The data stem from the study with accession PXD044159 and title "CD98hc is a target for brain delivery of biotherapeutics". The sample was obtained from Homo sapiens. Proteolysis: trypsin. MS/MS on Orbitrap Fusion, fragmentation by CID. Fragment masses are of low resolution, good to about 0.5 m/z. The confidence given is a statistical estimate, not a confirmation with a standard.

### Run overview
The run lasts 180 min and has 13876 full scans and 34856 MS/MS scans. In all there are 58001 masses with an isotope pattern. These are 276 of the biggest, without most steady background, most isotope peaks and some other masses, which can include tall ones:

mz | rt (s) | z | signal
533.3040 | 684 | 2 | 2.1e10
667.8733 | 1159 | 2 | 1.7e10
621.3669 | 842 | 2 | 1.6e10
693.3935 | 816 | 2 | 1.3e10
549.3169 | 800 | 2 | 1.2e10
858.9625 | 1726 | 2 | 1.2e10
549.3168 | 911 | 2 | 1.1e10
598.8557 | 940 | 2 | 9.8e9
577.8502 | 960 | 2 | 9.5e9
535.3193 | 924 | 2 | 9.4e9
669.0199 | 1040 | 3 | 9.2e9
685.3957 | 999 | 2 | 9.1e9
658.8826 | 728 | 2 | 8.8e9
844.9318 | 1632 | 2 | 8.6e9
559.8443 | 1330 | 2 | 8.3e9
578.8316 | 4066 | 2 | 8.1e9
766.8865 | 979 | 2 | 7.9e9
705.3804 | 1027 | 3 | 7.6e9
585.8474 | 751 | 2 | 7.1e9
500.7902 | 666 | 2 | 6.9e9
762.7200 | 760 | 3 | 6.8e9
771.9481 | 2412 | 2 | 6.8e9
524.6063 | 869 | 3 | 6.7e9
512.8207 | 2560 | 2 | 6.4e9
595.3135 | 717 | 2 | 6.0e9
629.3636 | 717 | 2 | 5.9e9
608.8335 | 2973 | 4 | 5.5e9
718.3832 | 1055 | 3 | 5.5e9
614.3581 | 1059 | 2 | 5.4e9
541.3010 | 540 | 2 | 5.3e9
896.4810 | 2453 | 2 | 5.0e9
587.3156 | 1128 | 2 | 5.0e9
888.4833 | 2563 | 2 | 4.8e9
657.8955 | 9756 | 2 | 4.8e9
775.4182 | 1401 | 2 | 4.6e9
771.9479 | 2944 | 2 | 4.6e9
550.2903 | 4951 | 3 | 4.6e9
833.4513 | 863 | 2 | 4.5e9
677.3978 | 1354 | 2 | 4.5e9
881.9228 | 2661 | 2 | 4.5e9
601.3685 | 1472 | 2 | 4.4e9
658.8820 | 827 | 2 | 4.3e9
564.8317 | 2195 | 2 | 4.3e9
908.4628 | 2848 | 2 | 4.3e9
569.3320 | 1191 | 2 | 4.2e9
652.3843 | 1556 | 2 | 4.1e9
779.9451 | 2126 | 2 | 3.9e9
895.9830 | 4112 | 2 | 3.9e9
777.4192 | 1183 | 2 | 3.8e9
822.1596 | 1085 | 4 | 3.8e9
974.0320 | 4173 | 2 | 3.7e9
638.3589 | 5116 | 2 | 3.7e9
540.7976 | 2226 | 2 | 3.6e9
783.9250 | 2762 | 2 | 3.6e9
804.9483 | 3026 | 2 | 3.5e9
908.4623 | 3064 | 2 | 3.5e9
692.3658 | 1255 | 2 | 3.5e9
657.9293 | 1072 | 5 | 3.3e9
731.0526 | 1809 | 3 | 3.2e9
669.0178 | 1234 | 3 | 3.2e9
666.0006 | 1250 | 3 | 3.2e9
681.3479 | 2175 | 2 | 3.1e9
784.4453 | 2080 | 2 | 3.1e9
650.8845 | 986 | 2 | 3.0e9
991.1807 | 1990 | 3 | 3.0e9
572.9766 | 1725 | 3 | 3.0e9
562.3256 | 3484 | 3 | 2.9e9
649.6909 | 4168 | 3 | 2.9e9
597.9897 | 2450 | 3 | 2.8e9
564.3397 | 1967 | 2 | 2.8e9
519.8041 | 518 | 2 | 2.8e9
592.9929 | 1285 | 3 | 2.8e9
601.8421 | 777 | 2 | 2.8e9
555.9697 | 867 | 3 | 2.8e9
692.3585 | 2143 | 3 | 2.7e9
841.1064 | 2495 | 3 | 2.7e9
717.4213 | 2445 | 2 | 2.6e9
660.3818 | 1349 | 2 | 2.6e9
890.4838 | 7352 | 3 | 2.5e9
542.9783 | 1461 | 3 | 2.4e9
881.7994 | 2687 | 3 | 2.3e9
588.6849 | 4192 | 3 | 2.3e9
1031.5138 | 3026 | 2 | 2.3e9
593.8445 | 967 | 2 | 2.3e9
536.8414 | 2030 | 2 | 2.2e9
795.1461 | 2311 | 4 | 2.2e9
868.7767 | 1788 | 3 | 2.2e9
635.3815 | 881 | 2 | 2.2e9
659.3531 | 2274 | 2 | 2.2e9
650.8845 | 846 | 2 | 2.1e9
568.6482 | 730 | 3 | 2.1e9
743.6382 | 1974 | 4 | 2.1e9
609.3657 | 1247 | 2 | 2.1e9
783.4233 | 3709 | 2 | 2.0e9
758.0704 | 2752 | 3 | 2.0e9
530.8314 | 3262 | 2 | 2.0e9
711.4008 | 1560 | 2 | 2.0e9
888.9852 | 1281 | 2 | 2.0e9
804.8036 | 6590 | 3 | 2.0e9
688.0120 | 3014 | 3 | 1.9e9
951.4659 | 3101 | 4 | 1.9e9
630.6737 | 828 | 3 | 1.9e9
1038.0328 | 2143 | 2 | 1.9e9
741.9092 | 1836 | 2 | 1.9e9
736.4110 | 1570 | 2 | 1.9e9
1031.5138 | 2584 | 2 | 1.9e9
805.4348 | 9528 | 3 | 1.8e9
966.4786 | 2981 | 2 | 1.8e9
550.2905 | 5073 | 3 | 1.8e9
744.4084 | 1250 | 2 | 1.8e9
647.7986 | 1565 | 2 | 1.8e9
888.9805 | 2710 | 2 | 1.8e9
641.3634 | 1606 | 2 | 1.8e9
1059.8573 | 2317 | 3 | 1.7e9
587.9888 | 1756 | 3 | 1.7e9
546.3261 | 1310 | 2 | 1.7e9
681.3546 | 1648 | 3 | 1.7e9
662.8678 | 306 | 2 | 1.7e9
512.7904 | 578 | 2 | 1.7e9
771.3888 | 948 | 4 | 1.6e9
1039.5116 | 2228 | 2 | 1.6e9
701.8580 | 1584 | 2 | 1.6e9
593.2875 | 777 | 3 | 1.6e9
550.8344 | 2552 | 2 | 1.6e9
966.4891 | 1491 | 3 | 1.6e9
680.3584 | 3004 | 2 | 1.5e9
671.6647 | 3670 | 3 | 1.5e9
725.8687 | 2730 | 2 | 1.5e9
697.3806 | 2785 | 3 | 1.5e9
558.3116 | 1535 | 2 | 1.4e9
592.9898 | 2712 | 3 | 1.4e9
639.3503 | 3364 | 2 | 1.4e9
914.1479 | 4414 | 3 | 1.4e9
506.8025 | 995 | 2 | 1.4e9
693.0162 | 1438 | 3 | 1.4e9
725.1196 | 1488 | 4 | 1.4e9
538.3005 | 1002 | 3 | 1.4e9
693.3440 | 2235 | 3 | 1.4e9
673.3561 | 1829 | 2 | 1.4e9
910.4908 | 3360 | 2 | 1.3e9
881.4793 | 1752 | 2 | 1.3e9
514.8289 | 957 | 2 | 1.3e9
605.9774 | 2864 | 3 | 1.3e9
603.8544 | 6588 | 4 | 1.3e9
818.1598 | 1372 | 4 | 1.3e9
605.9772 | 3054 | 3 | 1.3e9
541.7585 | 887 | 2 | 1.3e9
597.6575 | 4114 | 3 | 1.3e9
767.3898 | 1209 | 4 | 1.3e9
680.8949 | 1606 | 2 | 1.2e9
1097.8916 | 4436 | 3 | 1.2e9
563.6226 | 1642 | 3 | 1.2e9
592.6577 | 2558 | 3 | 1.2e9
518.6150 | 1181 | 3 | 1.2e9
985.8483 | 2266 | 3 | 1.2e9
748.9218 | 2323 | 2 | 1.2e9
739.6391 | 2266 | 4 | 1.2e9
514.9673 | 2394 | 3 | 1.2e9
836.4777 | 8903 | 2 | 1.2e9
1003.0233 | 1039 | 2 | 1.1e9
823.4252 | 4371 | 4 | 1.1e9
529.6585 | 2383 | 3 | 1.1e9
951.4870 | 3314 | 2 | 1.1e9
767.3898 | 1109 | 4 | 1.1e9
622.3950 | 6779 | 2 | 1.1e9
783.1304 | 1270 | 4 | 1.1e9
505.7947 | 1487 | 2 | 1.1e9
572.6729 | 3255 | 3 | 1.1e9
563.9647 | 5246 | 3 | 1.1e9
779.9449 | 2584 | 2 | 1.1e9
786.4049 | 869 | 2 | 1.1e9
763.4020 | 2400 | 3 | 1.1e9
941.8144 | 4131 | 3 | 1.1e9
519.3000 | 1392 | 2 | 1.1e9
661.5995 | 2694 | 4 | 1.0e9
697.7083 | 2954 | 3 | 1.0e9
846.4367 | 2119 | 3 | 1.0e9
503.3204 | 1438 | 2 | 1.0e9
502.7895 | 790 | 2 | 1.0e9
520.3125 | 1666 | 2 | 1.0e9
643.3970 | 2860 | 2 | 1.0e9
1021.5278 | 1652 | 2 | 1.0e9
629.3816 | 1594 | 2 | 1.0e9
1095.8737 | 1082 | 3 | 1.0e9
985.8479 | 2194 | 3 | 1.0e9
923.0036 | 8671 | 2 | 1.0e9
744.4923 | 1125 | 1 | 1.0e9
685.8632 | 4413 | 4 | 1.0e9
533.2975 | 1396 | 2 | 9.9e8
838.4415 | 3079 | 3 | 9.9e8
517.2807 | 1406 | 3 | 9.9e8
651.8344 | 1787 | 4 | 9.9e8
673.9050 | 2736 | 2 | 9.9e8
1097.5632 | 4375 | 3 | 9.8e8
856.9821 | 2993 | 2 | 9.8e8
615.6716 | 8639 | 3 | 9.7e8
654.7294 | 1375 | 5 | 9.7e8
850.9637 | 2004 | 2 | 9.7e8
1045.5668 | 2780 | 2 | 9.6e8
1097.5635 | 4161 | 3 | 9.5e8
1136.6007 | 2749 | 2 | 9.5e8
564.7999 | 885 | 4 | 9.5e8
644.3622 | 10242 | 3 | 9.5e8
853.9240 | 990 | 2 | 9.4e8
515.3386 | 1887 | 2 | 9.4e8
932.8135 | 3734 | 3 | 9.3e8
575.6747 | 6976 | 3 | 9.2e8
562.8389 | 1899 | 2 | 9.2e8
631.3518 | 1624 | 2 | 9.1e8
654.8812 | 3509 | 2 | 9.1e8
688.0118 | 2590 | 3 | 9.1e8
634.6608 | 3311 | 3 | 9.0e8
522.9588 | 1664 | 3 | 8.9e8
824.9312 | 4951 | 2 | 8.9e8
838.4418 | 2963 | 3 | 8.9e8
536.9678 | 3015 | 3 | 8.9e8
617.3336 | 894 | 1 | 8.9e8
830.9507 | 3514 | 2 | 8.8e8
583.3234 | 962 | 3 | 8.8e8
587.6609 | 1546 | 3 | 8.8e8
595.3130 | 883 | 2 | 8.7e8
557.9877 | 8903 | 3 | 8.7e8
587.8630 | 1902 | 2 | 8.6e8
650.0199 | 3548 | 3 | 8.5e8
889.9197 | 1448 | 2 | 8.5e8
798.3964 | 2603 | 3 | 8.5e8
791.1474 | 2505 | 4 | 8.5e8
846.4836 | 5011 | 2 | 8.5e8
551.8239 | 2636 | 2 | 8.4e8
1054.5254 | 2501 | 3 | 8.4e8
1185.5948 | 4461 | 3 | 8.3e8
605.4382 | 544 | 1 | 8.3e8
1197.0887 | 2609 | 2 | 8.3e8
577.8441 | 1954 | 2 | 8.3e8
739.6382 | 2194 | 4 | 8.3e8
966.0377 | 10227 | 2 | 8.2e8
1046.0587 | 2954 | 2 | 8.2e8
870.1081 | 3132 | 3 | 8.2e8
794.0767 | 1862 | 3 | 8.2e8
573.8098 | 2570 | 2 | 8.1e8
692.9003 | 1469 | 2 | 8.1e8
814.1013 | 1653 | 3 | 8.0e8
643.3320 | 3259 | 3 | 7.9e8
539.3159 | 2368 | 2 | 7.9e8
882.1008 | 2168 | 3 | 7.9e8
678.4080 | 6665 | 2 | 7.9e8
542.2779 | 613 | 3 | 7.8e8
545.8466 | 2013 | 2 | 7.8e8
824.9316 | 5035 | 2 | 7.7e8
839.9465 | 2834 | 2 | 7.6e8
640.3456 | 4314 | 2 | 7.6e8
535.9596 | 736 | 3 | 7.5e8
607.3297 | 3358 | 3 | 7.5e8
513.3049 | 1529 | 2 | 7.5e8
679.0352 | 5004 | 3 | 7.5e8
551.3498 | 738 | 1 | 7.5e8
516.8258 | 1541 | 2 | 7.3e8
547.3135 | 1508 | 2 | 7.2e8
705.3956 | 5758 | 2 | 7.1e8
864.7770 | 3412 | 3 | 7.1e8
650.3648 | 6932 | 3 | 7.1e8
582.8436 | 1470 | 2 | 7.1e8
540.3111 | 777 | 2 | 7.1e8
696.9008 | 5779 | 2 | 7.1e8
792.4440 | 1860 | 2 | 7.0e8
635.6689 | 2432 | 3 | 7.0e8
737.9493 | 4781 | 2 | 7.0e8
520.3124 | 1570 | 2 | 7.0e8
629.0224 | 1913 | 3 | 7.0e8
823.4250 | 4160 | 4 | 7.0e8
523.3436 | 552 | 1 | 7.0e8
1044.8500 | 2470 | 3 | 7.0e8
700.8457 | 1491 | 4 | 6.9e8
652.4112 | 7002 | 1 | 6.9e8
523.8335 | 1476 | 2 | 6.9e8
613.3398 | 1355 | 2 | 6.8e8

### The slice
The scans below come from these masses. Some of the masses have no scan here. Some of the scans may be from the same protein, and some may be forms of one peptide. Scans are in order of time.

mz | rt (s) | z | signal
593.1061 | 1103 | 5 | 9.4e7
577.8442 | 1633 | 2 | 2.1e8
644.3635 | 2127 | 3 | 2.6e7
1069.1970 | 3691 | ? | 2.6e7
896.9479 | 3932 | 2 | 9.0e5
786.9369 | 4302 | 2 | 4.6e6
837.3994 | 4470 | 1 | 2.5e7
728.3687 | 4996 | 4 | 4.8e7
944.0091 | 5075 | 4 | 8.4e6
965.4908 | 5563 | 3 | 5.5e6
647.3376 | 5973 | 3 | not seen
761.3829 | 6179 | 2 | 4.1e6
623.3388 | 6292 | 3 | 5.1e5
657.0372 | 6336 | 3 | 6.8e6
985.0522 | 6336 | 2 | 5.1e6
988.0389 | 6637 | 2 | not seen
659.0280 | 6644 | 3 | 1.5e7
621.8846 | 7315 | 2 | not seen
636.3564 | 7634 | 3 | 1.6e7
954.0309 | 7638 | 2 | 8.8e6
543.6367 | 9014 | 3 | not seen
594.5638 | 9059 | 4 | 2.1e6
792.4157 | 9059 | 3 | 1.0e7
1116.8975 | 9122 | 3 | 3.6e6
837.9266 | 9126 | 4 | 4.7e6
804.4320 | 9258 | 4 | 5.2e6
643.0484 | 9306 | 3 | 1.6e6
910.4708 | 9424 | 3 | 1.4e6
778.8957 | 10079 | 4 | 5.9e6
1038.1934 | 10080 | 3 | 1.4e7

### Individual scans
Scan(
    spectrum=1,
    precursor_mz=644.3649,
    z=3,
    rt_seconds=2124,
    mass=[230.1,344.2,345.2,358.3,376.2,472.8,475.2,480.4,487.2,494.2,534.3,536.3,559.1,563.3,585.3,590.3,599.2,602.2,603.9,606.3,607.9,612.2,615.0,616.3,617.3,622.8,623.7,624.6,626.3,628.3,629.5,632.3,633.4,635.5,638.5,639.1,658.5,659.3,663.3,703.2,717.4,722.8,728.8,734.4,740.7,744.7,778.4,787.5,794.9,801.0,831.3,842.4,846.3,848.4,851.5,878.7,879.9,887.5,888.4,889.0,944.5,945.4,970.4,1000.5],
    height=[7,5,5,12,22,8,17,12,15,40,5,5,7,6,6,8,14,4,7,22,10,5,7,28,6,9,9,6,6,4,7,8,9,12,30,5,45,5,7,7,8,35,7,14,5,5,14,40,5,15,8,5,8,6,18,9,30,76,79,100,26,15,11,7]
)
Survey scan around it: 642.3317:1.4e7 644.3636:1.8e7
Explained peaks:
y1 376.2
y2 475.2
y3 606.3
y4 734.4
y6 944.5
y6++ 472.8
y8++ 615.0
y9++ 658.5
y10++ 722.8
y11++ 787.5
b2 487.2
b3 616.3
b4 703.2
b5 831.3
b6++ 494.2
b9++ 663.3
b10++ 728.8
y4-NH3 717.4
b6-NH3 970.4
b8-H2O++ 590.3
b1 or y1-H2O 358.3
b8++ or b3-NH3 599.2
b11++ or y11-H2O++ 778.4
p-H2O+++ 638.5
b3 13C 617.3
y6 13C 945.4
Candidate sequences: {"[TMT6plex]-QEESQRPIQMVK[TMT6plex]": 0.99}

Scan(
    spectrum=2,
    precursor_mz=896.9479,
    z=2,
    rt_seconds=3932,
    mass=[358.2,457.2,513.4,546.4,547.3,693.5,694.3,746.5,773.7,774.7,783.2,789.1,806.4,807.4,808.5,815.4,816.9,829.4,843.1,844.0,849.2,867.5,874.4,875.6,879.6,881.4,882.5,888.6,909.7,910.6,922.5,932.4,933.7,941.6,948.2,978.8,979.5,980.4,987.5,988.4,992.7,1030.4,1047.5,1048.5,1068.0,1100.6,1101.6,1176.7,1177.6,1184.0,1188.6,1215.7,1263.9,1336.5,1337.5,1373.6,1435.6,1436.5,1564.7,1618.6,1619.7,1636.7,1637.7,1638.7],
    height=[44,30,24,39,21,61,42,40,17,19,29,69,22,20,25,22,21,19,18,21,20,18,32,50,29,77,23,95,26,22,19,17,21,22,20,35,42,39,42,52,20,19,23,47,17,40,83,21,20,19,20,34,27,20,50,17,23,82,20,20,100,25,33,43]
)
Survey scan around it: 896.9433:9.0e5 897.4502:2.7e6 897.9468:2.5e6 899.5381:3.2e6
Explained peaks:
y6 693.5
y7 806.4
y9 1047.5
y10 1176.7
y11 1336.5
y12 1435.6
b1 358.2
b2 457.2
b4 746.5
b5 874.4
b6 987.5
b7 1100.6
b10 1373.6
y9-NH3 1030.4
Candidate sequences: {"[TMT6plex]-QVC[Carbamidomethyl]EQLISGQ[Deamidated]MNR": 0.70, "[TMT6plex]-QVC[Carbamidomethyl]EQLISGQMN[Deamidated]R": 0.20}
Positional isomers that this scan does not fully resolve.

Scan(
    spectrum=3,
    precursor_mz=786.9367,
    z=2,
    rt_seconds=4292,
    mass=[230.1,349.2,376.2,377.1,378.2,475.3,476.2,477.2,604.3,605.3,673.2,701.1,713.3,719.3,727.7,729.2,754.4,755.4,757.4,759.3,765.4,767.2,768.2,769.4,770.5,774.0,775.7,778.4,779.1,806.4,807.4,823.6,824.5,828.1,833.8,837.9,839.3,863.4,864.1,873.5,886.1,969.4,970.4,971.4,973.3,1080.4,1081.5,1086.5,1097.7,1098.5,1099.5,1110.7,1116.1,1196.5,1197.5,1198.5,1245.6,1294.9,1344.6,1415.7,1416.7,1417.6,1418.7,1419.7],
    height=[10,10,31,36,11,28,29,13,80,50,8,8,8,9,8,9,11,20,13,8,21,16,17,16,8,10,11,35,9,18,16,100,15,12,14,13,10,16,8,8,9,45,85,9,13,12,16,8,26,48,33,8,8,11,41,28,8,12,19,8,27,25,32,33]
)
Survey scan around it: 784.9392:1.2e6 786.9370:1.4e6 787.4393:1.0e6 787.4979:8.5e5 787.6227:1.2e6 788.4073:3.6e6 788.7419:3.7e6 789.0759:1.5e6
Explained peaks:
y1 376.2
y2 475.3
y4 719.3
y5 806.4
y6 969.4
y8 1196.5
b1 377.1
b2 476.2
b7 1098.5
b8 1197.5
b7-NH3 1081.5
a1 349.2
y3 or b3 604.3
b7-H2O or y7-NH3 1080.4
b1 13C 378.2
b7 13C 1099.5
b8 13C 1198.5
Candidate sequences: {"[TMT6plex]-FVQYSDEVK[TMT6plex]": 0.99}

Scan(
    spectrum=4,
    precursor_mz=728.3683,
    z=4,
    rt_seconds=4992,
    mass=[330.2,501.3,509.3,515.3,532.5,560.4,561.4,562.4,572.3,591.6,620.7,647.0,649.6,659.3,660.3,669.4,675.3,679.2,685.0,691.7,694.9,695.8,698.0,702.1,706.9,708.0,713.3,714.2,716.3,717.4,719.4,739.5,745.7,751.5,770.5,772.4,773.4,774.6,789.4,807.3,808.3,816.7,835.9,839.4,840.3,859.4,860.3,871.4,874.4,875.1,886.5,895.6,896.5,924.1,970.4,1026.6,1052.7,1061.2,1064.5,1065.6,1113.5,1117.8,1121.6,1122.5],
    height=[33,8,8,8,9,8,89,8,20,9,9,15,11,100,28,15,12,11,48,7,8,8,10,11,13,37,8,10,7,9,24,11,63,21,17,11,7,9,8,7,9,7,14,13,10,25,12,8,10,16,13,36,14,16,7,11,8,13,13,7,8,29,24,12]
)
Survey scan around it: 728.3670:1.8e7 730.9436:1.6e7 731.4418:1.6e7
Explained peaks:
y6 659.3
y6++ 330.2
y7 772.4
y8 859.4
y14++ 713.3
y18++ 895.6
y19++ 924.1
b3 515.3
b4 572.3
b5 669.4
b7 839.4
b9 1064.5
b10++ 561.4
b13++ 694.9
b15++ 807.3
b16++ 835.9
b19++ 970.4
b20++ 1026.6
b21-H2O++ 1061.2
b10 or y23++ 1121.6
y6 13C 660.3
y8 13C 860.3
b9 13C 1065.6
Candidate sequences: {"[TMT6plex]-GDIGPP[Oxidation]GPQGPP[Oxidation]GPQGPNGLSIP[Oxidation]GEQGR": 0.35, "other": 0.65}

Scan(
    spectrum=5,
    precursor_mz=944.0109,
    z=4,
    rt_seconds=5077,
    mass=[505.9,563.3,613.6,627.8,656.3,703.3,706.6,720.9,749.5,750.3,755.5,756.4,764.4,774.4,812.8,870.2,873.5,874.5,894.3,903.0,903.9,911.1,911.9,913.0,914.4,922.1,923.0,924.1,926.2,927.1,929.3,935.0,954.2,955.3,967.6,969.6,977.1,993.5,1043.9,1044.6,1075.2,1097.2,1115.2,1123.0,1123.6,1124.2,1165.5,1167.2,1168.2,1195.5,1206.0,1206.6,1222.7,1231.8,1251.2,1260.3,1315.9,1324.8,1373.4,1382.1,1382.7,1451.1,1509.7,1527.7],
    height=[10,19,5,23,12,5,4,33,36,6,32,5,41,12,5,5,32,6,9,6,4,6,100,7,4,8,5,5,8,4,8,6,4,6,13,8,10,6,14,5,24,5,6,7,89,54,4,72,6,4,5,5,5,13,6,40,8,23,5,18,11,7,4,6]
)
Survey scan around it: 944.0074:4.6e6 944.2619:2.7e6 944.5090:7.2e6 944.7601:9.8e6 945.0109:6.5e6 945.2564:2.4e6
Explained peaks:
y7 969.6
y16++ 977.1
y18++ 1075.2
y19++ 1123.6
y19+++ 749.5
y20++ 1167.2
y21++ 1231.8
y22++ 1260.3
y23++ 1324.8
y24++ 1382.1
y25+++ 967.6
b5 703.3
b6 774.4
b7 873.5
b8++ 505.9
b9++ 563.3
b10++ 627.8
b11++ 656.3
b12++ 720.9
b13 1527.7
b13++ 764.4
b14++ 812.8
b16++ 911.1
b13-H2O 1509.7
b7 13C 874.5
Candidate sequences: {"[TMT6plex]-TVSVSAVHDEGESPPVTAQETTRPVPAPTNLK[TMT6plex]": 0.99}

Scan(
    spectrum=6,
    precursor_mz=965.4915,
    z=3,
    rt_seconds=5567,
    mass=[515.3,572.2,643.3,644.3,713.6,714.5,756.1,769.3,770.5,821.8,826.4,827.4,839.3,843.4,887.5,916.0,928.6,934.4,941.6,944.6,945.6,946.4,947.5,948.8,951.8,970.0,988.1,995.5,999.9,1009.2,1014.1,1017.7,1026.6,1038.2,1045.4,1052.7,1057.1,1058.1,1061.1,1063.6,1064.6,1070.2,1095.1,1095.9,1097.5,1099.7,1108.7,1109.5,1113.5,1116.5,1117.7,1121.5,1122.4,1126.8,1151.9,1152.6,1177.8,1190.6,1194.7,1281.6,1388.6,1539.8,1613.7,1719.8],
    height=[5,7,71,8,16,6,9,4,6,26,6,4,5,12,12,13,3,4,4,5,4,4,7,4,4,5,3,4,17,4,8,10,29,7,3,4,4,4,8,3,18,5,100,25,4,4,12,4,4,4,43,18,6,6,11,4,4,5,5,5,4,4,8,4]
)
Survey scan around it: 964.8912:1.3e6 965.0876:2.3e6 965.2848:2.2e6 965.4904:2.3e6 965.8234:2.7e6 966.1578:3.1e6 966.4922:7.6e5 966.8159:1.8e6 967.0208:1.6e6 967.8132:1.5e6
Explained peaks:
y6 643.3
y8 843.4
y13 1281.6
y18++ 887.5
y19++ 916.0
y22++ 1057.1
y23++ 1113.5
b3 515.3
b4 572.2
b7 839.3
b9 1064.6
b10 1121.5
b13 1388.6
b15 1613.7
b18++ 941.6
b19++ 970.0
b20++ 1026.6
b21++ 1070.2
y10-H2O 995.5
b20-H2O++ 1017.7
b21-H2O++ 1061.1
b22-H2O++ 1117.7
b24-H2O++ 1194.7
y6 13C 644.3
b10 13C 1122.4
Candidate sequences: {"[TMT6plex]-GDIGPP[Oxidation]GPQGPP[Oxidation]GPQGPNGLSIPGEQGR": 0.35, "other": 0.65}

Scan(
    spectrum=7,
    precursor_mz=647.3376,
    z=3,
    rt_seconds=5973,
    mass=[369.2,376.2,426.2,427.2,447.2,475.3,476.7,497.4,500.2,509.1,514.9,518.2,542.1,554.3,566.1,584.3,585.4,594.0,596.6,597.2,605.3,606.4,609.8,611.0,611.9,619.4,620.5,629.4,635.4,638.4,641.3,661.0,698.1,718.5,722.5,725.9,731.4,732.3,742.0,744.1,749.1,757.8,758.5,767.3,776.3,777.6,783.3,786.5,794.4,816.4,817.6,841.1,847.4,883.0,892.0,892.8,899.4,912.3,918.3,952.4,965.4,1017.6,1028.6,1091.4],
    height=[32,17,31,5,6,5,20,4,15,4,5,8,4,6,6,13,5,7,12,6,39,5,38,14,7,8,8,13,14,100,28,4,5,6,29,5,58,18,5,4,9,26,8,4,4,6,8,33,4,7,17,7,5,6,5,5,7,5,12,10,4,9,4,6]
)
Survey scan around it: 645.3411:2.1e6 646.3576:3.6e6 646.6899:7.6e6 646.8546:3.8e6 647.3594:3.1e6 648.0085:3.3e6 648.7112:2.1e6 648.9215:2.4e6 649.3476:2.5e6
Explained peaks:
y3 369.2
y4 426.2
y5 497.4
y6 554.3
y8 783.3
y9 912.3
y12++ 605.3
b3 584.3
b4 731.4
b6 899.4
b7 1028.6
b11++ 722.5
b12++ 757.8
b13++ 786.5
b12-H2O++ 749.1
y12-H2O++ or y12-NH3++ 596.6
p-H2O+++ 641.3
y4 13C 427.2
b3 13C 585.4
b4 13C 732.3
Candidate sequences: {"[TMT6plex]-QLLFPAEEDNGAGPPR": 0.99}

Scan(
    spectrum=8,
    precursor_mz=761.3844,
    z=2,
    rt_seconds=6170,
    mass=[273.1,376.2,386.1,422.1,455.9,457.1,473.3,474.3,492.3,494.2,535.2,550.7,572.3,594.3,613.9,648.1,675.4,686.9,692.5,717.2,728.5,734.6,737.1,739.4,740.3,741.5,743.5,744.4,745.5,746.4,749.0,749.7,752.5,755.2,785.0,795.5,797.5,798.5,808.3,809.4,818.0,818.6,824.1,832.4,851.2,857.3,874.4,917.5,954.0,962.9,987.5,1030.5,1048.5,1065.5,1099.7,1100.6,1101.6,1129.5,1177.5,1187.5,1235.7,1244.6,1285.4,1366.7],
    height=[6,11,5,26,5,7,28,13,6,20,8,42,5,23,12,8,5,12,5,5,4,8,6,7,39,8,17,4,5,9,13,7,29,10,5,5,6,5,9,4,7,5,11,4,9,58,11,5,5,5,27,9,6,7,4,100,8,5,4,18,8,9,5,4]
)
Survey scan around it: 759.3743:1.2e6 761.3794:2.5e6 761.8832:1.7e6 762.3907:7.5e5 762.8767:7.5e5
Explained peaks:
y4 422.1
y5 535.2
y9 1065.5
b4 746.4
b5 874.4
b6 987.5
b7 1100.6
b8 1187.5
b9 1244.6
b5-NH3 857.3
p-H2O++ 752.5
b7 13C 1101.6
Candidate sequences: {"[TMT6plex]-QVC[Carbamidomethyl]EQLISGQM": 0.99}

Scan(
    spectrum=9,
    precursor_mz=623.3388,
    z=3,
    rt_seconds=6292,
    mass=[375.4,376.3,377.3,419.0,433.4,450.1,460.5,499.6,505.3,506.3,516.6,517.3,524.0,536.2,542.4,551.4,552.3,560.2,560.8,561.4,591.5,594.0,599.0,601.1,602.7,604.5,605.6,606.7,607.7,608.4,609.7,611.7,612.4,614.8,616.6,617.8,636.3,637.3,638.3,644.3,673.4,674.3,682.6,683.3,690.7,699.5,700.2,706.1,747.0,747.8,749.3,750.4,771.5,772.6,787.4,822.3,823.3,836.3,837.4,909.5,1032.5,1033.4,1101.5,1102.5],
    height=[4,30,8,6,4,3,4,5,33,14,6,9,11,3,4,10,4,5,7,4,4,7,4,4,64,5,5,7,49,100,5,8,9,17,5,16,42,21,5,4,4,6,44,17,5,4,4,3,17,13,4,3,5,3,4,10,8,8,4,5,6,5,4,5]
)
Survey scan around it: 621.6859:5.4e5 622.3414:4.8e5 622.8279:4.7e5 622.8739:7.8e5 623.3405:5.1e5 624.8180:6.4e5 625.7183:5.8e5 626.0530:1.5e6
Explained peaks:
y1 376.3
y2 505.3
y3 636.3
y4 749.3
y7++ 524.0
b6 822.3
b8 1032.5
b11++ 682.6
b12++ 747.0
b9-H2O 1101.5
b9-H2O++ 551.4
b10-H2O++ 607.7
y1 13C 377.3
y2 13C 506.3
y3 13C 637.3
b8 13C 1033.4
Candidate sequences: {"[TMT6plex]-GMTSSEPISIMEK[TMT6plex]": 0.90}

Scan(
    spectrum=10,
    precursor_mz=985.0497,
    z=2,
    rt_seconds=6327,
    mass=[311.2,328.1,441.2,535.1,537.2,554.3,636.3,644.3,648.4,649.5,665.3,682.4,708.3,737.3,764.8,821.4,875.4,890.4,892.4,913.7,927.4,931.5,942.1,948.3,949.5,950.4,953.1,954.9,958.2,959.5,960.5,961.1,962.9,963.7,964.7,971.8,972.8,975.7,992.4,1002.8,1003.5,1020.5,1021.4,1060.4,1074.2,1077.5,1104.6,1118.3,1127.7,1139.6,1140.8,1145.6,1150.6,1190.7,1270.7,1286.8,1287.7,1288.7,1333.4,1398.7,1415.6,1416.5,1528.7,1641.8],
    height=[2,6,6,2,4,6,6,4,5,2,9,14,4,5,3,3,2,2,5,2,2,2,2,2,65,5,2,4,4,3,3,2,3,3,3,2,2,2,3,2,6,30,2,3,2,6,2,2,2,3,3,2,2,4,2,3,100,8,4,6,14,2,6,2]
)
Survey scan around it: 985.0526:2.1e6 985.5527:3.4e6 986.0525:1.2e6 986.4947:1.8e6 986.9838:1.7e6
Explained peaks:
y3 636.3
y4 737.3
y6 949.5
y7 1077.5
y8 1190.7
y9 1287.7
y9++ 644.3
y10 1415.6
y10++ 708.3
y11 1528.7
y11++ 764.8
y12 1641.8
y12++ 821.4
b3 328.1
b4 441.2
b5 554.3
b6 682.4
b8 892.4
b9 1020.5
y6-H2O 931.5
y7-NH3 1060.4
y9-NH3 1270.7
y10-NH3 1398.7
b3-NH3 311.2
b5-NH3 537.2
b6-NH3 665.3
b9-NH3 1003.5
y6 13C 950.4
b9 13C 1021.4
y9 13C 1288.7
y10 13C 1416.5
Candidate sequences: {"NNVILQPLQPDTPYK[TMT6plex]": 0.99}

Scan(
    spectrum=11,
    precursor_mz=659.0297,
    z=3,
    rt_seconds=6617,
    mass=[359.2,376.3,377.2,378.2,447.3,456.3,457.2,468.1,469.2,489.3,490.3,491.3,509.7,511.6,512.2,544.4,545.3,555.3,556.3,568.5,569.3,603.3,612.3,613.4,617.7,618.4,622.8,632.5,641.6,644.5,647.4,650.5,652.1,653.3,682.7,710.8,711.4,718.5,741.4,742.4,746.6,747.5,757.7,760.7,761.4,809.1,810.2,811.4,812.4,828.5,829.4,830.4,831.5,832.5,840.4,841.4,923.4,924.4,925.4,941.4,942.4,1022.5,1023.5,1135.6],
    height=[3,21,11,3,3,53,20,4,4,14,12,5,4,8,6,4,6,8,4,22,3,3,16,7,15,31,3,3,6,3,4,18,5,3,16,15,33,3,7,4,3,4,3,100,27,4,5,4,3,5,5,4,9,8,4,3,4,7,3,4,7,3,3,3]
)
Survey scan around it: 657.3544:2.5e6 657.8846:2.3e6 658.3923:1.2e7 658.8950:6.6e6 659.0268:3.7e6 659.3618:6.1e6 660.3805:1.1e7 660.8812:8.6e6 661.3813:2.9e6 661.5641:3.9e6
Explained peaks:
y3 359.2
y4 456.3
y5 555.3
y6 612.3
y7 741.4
y8 840.4
b4 632.5
b6 923.4
b7 1022.5
b8 1135.6
b8++ 568.5
b9++ 617.7
b10++ 682.7
b11++ 710.8
b12++ 760.7
y4 13C 457.2
y6 13C 613.4
y7 13C 742.4
Candidate sequences: {"[TMT6plex]-TTAEYQVLVEGVPSPR": 0.90}

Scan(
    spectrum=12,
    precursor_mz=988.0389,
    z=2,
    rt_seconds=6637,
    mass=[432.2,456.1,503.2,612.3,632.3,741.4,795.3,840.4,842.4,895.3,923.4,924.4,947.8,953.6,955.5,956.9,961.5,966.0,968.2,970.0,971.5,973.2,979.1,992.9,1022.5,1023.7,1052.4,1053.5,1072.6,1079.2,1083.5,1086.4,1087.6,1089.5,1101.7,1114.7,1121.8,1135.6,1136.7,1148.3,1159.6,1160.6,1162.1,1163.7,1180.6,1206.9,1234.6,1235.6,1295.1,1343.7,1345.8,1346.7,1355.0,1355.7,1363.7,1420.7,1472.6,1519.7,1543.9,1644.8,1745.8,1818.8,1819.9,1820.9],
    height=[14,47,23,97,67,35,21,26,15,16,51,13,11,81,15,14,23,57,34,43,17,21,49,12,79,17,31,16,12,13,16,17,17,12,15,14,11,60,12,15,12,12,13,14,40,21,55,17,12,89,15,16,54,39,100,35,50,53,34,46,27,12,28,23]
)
The same neutral mass as scan 11, in a different charge state and at about the same time. The peaks in common include that scan's b4, b6, b7, b8, y4, y6, y7 and y8.
Explained peaks:
y4 456.1
y6 612.3
y7 741.4
y8 840.4
y9 953.6
y10 1052.4
y11 1180.6
y12 1343.7
y13 1472.6
y14 1543.9
y15 1644.8
b2 432.2
b3 503.2
b4 632.3
b5 795.3
b6 923.4
b7 1022.5
b8 1135.6
b9 1234.6
b10 1363.7
b11 1420.7
b12 1519.7
b10-NH3 1346.7
p-H2O++ 979.1
b6 13C 924.4
b7 13C 1023.7
y10 13C 1053.5
b8 13C 1136.7
b9 13C 1235.6
Candidate sequences: {"[TMT6plex]-TTAEYQVLVEGVPSPR": 0.99}

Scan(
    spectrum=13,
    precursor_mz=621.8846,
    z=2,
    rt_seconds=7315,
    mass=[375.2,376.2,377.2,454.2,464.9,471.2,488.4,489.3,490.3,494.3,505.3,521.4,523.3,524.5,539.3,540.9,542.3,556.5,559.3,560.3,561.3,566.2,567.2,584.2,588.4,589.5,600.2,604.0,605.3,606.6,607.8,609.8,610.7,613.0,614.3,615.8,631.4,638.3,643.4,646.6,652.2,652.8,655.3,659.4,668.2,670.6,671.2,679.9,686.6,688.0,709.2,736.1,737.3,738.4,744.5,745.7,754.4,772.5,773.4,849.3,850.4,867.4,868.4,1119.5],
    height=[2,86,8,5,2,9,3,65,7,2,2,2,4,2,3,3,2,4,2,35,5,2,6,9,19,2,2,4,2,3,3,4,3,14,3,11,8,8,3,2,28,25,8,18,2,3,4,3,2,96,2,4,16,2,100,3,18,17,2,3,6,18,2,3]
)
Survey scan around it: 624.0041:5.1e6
Explained peaks:
y1 376.2
y2 489.3
y3 588.4
y4 659.4
y5 772.5
b5 471.2
b6 584.2
b7 655.3
b8 754.4
b9 867.4
b5-NH3 454.2
b6-H2O 566.2
b6-NH3 567.2
b7-NH3 638.3
b8-NH3 737.3
b9-NH3 850.4
p-H2O++ 613.0
y1 13C 377.2
y2 13C 490.3
y3 13C 589.5
b8-NH3 13C 738.4
y5 13C 773.4
b9 13C 868.4
Candidate sequences: {"AGDNILAVLK[TMT6plex]": 0.99}

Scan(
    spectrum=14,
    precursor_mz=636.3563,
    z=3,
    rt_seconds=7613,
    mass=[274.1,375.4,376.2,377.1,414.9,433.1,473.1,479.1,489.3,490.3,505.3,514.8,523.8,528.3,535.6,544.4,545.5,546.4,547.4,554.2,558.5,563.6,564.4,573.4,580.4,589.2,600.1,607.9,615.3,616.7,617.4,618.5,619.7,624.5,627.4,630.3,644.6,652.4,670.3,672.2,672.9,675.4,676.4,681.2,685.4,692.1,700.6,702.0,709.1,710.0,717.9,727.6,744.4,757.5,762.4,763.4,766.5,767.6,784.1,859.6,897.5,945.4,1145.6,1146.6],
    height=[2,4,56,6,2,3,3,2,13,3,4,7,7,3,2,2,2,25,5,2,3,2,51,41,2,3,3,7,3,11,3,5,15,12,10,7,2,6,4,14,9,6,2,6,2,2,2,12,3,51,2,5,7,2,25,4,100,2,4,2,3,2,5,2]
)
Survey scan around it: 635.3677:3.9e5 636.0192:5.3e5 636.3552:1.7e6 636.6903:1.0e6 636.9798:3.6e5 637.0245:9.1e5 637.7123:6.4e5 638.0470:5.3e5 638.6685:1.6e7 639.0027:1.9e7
Explained peaks:
y1 376.2
y2 489.3
y3 546.4
y4 675.4
y5 762.4
y9++ 619.7
b4 670.3
b6 945.4
b7++ 523.8
b8 1145.6
b8++ 573.4
b9++ 616.7
b11++ 710.0
b12++ 766.5
y3-H2O 528.3
y5-H2O 744.4
b8-H2O++ 564.4
b10-H2O++ 672.2
y1 13C 377.1
y2 13C 490.3
y3 13C 547.4
y4 13C 676.4
y5 13C 763.4
b8 13C 1146.6
Candidate sequences: {"[TMT6plex]-DPEVFQTVSEGLK[TMT6plex]": 0.99}

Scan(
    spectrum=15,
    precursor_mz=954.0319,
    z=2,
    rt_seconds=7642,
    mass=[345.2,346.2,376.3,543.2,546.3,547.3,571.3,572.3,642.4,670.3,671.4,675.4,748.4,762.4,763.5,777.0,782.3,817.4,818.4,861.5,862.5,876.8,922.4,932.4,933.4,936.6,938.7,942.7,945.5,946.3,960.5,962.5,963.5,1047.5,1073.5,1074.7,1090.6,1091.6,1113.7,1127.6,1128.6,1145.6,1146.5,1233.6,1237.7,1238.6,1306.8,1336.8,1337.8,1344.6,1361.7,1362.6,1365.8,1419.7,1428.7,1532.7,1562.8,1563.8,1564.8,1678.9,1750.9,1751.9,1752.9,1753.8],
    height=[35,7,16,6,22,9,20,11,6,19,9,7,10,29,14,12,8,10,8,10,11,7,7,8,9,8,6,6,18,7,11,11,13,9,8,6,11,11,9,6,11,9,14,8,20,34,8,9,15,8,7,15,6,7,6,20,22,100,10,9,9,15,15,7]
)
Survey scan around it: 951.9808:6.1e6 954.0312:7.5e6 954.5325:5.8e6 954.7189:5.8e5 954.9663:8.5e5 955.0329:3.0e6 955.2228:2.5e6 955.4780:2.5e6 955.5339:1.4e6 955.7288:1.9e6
The same neutral mass as scan 14, in a different charge state and at about the same time. Shared peaks include scan 14's b4, b8, y1, y3, y4 and y5.
Explained peaks:
y1 376.3
y3 546.3
y4 675.4
y5 762.4
y6 861.5
y7 962.5
y8 1090.6
y9 1237.7
y10 1336.8
y12 1562.8
b1 345.2
b3 571.3
b4 670.3
b5 817.4
b8 1145.6
b10 1361.7
y8-NH3 1073.5
b8-H2O 1127.6
b8-NH3 1128.6
b10-NH3 1344.6
a3 543.2
a4 642.4
y3 13C 547.3
b4 13C 671.4
y5 13C 763.5
Candidate sequences: {"[TMT6plex]-DPEVFQTVSEGLK[TMT6plex]": 0.99}

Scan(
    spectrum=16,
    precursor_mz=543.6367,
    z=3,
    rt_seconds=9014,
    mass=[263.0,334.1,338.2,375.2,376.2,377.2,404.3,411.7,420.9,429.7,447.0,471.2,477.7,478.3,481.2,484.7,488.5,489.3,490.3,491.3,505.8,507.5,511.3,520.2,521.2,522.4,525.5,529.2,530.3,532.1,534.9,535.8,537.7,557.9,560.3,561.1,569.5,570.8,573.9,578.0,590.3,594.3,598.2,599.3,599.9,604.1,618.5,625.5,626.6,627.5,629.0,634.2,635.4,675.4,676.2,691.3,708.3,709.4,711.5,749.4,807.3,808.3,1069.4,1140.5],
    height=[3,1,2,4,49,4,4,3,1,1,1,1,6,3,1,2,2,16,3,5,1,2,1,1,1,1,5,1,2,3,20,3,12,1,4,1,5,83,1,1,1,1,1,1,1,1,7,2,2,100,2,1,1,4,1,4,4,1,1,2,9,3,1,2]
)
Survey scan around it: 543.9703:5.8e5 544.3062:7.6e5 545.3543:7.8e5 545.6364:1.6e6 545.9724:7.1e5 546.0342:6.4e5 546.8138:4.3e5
Explained peaks:
y1 376.2
y2 489.3
y3 560.3
y4 675.4
y5++ 411.7
b4 708.3
b5 807.3
b6++ 477.7
b7++ 534.9
b8++ 570.8
b9++ 627.5
b9-H2O++ 618.5
p-H2O+++ 537.7
y1 13C 377.2
y2 13C 490.3
y4 13C 676.2
b4 13C 709.4
b5 13C 808.3
Candidate sequences: {"[TMT6plex]-SDFEVFDALK[TMT6plex]": 0.99}

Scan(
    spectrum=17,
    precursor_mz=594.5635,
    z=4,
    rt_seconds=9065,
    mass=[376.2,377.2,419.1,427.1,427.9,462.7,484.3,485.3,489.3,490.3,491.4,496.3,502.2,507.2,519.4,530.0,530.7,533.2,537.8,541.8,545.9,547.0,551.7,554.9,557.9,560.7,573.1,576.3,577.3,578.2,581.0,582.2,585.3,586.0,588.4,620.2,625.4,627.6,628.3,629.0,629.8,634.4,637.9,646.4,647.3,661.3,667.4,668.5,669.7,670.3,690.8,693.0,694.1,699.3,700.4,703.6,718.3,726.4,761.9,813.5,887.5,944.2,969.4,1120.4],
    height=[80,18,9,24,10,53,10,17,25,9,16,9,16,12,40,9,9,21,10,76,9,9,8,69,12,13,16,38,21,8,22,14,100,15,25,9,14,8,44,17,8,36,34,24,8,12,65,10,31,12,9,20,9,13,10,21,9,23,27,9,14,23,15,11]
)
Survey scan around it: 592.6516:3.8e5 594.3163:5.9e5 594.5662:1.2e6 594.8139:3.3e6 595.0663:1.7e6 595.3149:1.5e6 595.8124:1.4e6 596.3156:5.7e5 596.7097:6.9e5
Explained peaks:
y1 376.2
y2 489.3
y7++ 519.4
y8++ 554.9
y10++ 693.0
b3 533.2
b4 646.4
b8 1120.4
b8++ 560.7
b9++ 634.4
b10++ 669.7
b11++ 726.4
b12++ 761.9
b14++ 887.5
b15++ 944.2
y6++ or y10+++ 462.7
y9++ or b4-H2O 628.3
y1 13C 377.2
y2 13C 490.3
b4 13C 647.3
Candidate sequences: {"[TMT6plex]-DGMLDDDEFALANHLIK[TMT6plex]": 0.99}

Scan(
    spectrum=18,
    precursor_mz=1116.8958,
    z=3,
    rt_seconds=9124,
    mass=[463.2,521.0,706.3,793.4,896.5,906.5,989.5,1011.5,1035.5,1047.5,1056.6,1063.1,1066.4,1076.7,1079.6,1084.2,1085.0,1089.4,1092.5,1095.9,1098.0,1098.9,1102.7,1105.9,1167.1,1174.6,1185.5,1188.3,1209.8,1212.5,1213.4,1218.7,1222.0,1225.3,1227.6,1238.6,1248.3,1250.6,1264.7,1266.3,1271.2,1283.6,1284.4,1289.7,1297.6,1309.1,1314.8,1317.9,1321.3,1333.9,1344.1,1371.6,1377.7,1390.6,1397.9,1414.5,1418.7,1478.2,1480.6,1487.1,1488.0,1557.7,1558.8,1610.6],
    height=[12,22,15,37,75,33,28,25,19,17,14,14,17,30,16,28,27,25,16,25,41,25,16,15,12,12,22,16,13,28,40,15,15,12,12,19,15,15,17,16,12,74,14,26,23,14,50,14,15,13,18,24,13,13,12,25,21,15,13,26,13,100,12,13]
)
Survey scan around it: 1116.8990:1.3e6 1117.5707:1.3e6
Explained peaks:
y2 463.2
y4 706.3
y5 793.4
y6 906.5
y7 1035.5
y12 1480.6
y15++ 896.5
y17++ 989.5
b7 1011.5
b9 1185.5
b11 1371.6
b13 1557.7
b19++ 1056.6
b22++ 1222.0
b27++ 1487.1
b19-H2O++ 1047.5
b20-H2O++ 1098.0
b27-H2O++ 1478.2
b13 13C 1558.8
Candidate sequences: {"[TMT6plex]-ISVFATYSSGEGEPLTGDATTELSQDSK[TMT6plex]": 0.90}

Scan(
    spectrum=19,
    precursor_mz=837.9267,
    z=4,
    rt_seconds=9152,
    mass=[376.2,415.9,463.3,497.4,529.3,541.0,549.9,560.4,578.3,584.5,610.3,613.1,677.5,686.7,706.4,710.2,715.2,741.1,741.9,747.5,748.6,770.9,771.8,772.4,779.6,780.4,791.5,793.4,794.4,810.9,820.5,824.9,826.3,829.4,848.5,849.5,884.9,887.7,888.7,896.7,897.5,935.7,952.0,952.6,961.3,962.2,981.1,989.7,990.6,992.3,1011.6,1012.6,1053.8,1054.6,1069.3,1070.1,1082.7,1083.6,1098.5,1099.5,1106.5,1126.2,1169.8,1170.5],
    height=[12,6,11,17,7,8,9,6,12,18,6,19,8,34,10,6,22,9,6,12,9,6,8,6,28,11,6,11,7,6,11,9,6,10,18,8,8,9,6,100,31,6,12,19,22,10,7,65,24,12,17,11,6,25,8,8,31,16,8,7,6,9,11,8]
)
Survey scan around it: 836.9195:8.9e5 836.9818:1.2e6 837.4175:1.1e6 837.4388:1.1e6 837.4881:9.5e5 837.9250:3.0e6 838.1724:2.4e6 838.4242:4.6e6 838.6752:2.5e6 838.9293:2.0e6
Same neutral mass as scan 18, in a different charge state and at about the same time. Recurring here: that scan's b7, y2, y4, y5, y15++ and y17++.
Explained peaks:
y1 376.2
y2 463.3
y3 578.3
y4 706.4
y5 793.4
y12++ 741.1
y13++ 791.5
y15++ 896.7
y16++ 961.3
y17++ 989.7
y19++ 1082.7
y20++ 1126.2
y21++ 1169.8
b3 529.3
b5 747.5
b6 848.5
b7 1011.6
y3-H2O 560.4
y16-H2O++ 952.0
a6 820.5
y5 13C 794.4
b6 13C 849.5
b7 13C 1012.6
Candidate sequences: {"[TMT6plex]-ISVFATYSSGEGEPLTGDATTELSQDSK[TMT6plex]": 0.99}

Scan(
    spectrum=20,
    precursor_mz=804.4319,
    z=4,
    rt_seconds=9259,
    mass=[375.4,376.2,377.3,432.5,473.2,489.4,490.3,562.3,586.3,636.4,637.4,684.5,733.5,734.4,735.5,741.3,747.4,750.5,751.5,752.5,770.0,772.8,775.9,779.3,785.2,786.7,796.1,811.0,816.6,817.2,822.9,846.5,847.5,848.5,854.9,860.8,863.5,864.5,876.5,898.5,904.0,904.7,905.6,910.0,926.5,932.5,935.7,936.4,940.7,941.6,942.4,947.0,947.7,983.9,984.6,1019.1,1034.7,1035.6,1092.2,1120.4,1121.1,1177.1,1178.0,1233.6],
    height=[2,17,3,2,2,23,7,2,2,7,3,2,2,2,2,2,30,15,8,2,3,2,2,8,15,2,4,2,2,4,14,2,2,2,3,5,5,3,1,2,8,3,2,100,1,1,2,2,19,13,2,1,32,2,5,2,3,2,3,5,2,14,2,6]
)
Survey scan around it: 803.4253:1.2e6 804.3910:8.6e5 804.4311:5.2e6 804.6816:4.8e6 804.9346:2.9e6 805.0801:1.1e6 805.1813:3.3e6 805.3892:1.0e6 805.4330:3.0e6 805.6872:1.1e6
Explained peaks:
y1 376.2
y2 489.4
y3 636.4
y4 750.5
y5 863.5
b13++ 779.3
b14++ 847.5
b16++ 940.7
b18++ 1034.7
b21++ 1177.1
y4-NH3 733.5
b13-H2O++ 770.0
a6 898.5
y1 13C 377.3
y2 13C 490.3
y3 13C 637.4
y4 13C 751.5
Candidate sequences: {"[TMT6plex]-IEPELDGSAQVTSHDASTNGLINFIK[TMT6plex]": 0.99}

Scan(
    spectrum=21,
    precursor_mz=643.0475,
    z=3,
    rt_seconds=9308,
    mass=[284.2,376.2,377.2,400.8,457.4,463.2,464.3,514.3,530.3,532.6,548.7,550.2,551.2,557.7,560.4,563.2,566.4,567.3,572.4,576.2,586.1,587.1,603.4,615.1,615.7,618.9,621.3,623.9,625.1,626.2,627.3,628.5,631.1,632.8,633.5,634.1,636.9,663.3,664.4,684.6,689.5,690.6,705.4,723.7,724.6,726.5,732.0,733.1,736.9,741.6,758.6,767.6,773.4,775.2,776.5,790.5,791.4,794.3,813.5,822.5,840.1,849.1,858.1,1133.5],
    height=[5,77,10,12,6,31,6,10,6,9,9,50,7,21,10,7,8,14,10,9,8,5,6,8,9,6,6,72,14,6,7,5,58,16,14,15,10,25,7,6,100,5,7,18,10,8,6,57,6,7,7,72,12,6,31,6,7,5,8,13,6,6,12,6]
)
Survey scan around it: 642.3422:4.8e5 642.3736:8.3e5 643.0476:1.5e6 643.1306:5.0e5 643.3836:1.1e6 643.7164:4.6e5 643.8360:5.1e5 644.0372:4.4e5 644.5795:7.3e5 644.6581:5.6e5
Explained peaks:
y1 376.2
y2 463.2
y3 550.2
y4 663.3
y13++ 822.5
y14++ 858.1
b3 284.2
b10++ 532.6
b11++ 576.2
b12++ 632.8
b13++ 689.5
b14++ 733.1
y13-H2O++ 813.5
y14-H2O++ 849.1
b11-H2O 1133.5
b12-H2O++ 623.9
b15-H2O++ 767.6
a6 or b11-H2O++ 567.3
y5 or b15++ 776.5
y1 13C 377.2
y2 13C 464.3
y3 13C 551.2
y4 13C 664.4
Candidate sequences: {"VIAPVDEVQISILSSK[TMT6plex]": 0.50, "[TMT6plex]-SDFSQK[TMT6plex]IISSK[TMT6plex]": 0.45}
Another sequence also explains some of the peaks.

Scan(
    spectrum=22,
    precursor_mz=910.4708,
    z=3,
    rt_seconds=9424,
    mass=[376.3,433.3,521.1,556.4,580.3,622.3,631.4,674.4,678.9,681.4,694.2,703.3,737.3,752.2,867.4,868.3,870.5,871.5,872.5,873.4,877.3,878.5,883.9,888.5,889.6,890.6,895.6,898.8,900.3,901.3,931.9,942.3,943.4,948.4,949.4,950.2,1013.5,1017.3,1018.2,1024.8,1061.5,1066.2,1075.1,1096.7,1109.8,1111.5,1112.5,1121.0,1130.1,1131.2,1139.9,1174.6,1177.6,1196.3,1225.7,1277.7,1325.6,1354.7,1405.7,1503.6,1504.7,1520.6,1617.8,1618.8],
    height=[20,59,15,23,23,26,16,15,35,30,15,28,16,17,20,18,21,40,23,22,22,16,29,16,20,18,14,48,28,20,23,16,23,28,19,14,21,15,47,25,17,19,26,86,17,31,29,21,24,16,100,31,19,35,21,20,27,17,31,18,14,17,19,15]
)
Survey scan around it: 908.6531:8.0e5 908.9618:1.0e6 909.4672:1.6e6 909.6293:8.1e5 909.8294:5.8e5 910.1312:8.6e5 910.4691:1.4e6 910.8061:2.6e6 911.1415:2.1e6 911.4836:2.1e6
Explained peaks:
y1 376.3
y2 433.3
y3 580.3
y4 681.4
y6 867.4
y8 1111.5
y8++ 556.4
y9 1225.7
y10 1354.7
y14++ 898.8
b9 1061.5
b10 1174.6
b13 1503.6
b14 1617.8
b16++ 931.9
b19++ 1075.1
b11-H2O++ 622.3
b12-H2O++ 678.9
b19-H2O++ 1066.2
b5 or b11++ 631.4
b13 13C 1504.7
b14 13C 1618.8
Candidate sequences: {"[TMT6plex]-GTGVSEDGELSIENPFGETFGK[TMT6plex] at M+1": 0.85, "other": 0.15}

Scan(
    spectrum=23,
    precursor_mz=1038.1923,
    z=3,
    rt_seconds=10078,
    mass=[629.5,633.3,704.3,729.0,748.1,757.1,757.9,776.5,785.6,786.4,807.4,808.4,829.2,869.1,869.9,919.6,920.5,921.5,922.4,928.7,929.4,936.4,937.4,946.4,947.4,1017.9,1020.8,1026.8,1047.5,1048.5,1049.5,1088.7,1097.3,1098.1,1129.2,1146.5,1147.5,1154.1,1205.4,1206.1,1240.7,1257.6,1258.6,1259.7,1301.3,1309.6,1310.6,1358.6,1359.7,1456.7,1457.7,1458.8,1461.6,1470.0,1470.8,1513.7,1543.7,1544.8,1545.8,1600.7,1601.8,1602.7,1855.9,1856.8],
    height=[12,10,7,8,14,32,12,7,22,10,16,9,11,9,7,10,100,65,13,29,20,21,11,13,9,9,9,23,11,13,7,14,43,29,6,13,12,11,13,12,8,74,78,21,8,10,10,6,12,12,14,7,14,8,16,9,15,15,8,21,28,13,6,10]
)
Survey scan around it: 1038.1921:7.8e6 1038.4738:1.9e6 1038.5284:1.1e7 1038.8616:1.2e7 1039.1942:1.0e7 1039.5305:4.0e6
Explained peaks:
y5 633.3
y6 704.3
y9 946.4
y10 1047.5
y12 1257.6
y12++ 629.5
y13 1358.6
y15++ 757.1
y16++ 785.6
y17++ 829.2
y20++ 1048.5
y21++ 1097.3
b5 807.4
b6 920.5
b8 1146.5
b9 1309.6
b10 1456.7
b10++ 729.0
b11 1543.7
b12 1600.7
b15 1855.9
b15++ 928.7
b22++ 1240.7
b26++ 1470.0
y9-NH3 929.4
y16-H2O++ 776.5
b14-H2O++ 869.1
b15-H2O++ 919.6
b5 13C 808.4
b6 13C 921.5
y9 13C 947.4
b11 13C 1544.8
Candidate sequences: {"[TMT6plex]-YEVSVIPEYFSGPGTPLTGNAATEEVR": 0.99}

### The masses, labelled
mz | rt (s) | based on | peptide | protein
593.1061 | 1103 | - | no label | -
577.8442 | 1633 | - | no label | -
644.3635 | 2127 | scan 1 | [TMT6plex]-QEESQRPIQMVK[TMT6plex] | EHD3
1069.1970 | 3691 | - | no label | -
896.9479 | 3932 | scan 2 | [TMT6plex]-QVC[Carbamidomethyl]EQLISGQ[Deamidated]MNR (site uncertain) | COL12A1
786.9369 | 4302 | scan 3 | [TMT6plex]-FVQYSDEVK[TMT6plex] | COL12A1
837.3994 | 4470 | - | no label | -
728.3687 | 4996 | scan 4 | [TMT6plex]-GDIGPP[Oxidation]GPQGPP[Oxidation]GPQGPNGLSIP[Oxidation]GEQGR (only a guess) | COL12A1, if the peptide is right
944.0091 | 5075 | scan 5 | [TMT6plex]-TVSVSAVHDEGESPPVTAQETTRPVPAPTNLK[TMT6plex] | COL12A1
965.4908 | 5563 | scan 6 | [TMT6plex]-GDIGPP[Oxidation]GPQGPP[Oxidation]GPQGPNGLSIPGEQGR (only a guess) | COL12A1, if the peptide is right
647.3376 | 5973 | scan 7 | [TMT6plex]-QLLFPAEEDNGAGPPR | ARHGEF1
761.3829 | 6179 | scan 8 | [TMT6plex]-QVC[Carbamidomethyl]EQLISGQM | COL12A1
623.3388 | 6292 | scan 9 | [TMT6plex]-GMTSSEPISIMEK[TMT6plex] | COL12A1
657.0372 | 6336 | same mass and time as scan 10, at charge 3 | NNVILQPLQPDTPYK[TMT6plex] | COL12A1
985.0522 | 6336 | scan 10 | NNVILQPLQPDTPYK[TMT6plex] | COL12A1
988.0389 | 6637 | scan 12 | [TMT6plex]-TTAEYQVLVEGVPSPR | PECAM1
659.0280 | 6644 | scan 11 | [TMT6plex]-TTAEYQVLVEGVPSPR | PECAM1
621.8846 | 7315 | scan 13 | AGDNILAVLK[TMT6plex] | ERMP1
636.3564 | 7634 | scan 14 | [TMT6plex]-DPEVFQTVSEGLK[TMT6plex] | EHD3
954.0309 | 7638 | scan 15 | [TMT6plex]-DPEVFQTVSEGLK[TMT6plex] | EHD3
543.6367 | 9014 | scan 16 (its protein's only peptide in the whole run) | [TMT6plex]-SDFEVFDALK[TMT6plex] | PRKAB2 (rests on one peptide)
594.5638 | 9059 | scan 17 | [TMT6plex]-DGMLDDDEFALANHLIK[TMT6plex] | EHD3
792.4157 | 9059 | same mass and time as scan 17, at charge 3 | [TMT6plex]-DGMLDDDEFALANHLIK[TMT6plex] | EHD3
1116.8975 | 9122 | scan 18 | [TMT6plex]-ISVFATYSSGEGEPLTGDATTELSQDSK[TMT6plex] | COL12A1
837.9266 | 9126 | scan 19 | [TMT6plex]-ISVFATYSSGEGEPLTGDATTELSQDSK[TMT6plex] | COL12A1
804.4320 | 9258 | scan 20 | [TMT6plex]-IEPELDGSAQVTSHDASTNGLINFIK[TMT6plex] | GPI
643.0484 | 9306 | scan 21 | VIAPVDEVQISILSSK[TMT6plex] (uncertain) | PECAM1, if the peptide is right
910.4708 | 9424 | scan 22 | [TMT6plex]-GTGVSEDGELSIENPFGETFGK[TMT6plex] at M+1 | LEMD3
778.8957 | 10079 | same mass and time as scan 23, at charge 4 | [TMT6plex]-YEVSVIPEYFSGPGTPLTGNAATEEVR | COL12A1
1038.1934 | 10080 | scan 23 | [TMT6plex]-YEVSVIPEYFSGPGTPLTGNAATEEVR | COL12A1

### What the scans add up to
- Scans 1, 14, 15 and 17: 3 peptides of EH domain-containing protein 3 (EHD3, Q9NZN3). These scans cover residues 14-26, 399-410 and 493-509 of its 535 residues.
- Scans 2, 3, 5, 8, 9, 10, 18, 19 and 23: 8 peptides of Collagen alpha-1(XII) chain (COL12A1, Q99715). These scans cover residues 409-421, 788-814, 973-1000, 1631-1662, 2078-2092, 2365-2373 and 2910-2922 of its 3063 residues. Scans 4 and 6 may belong here too.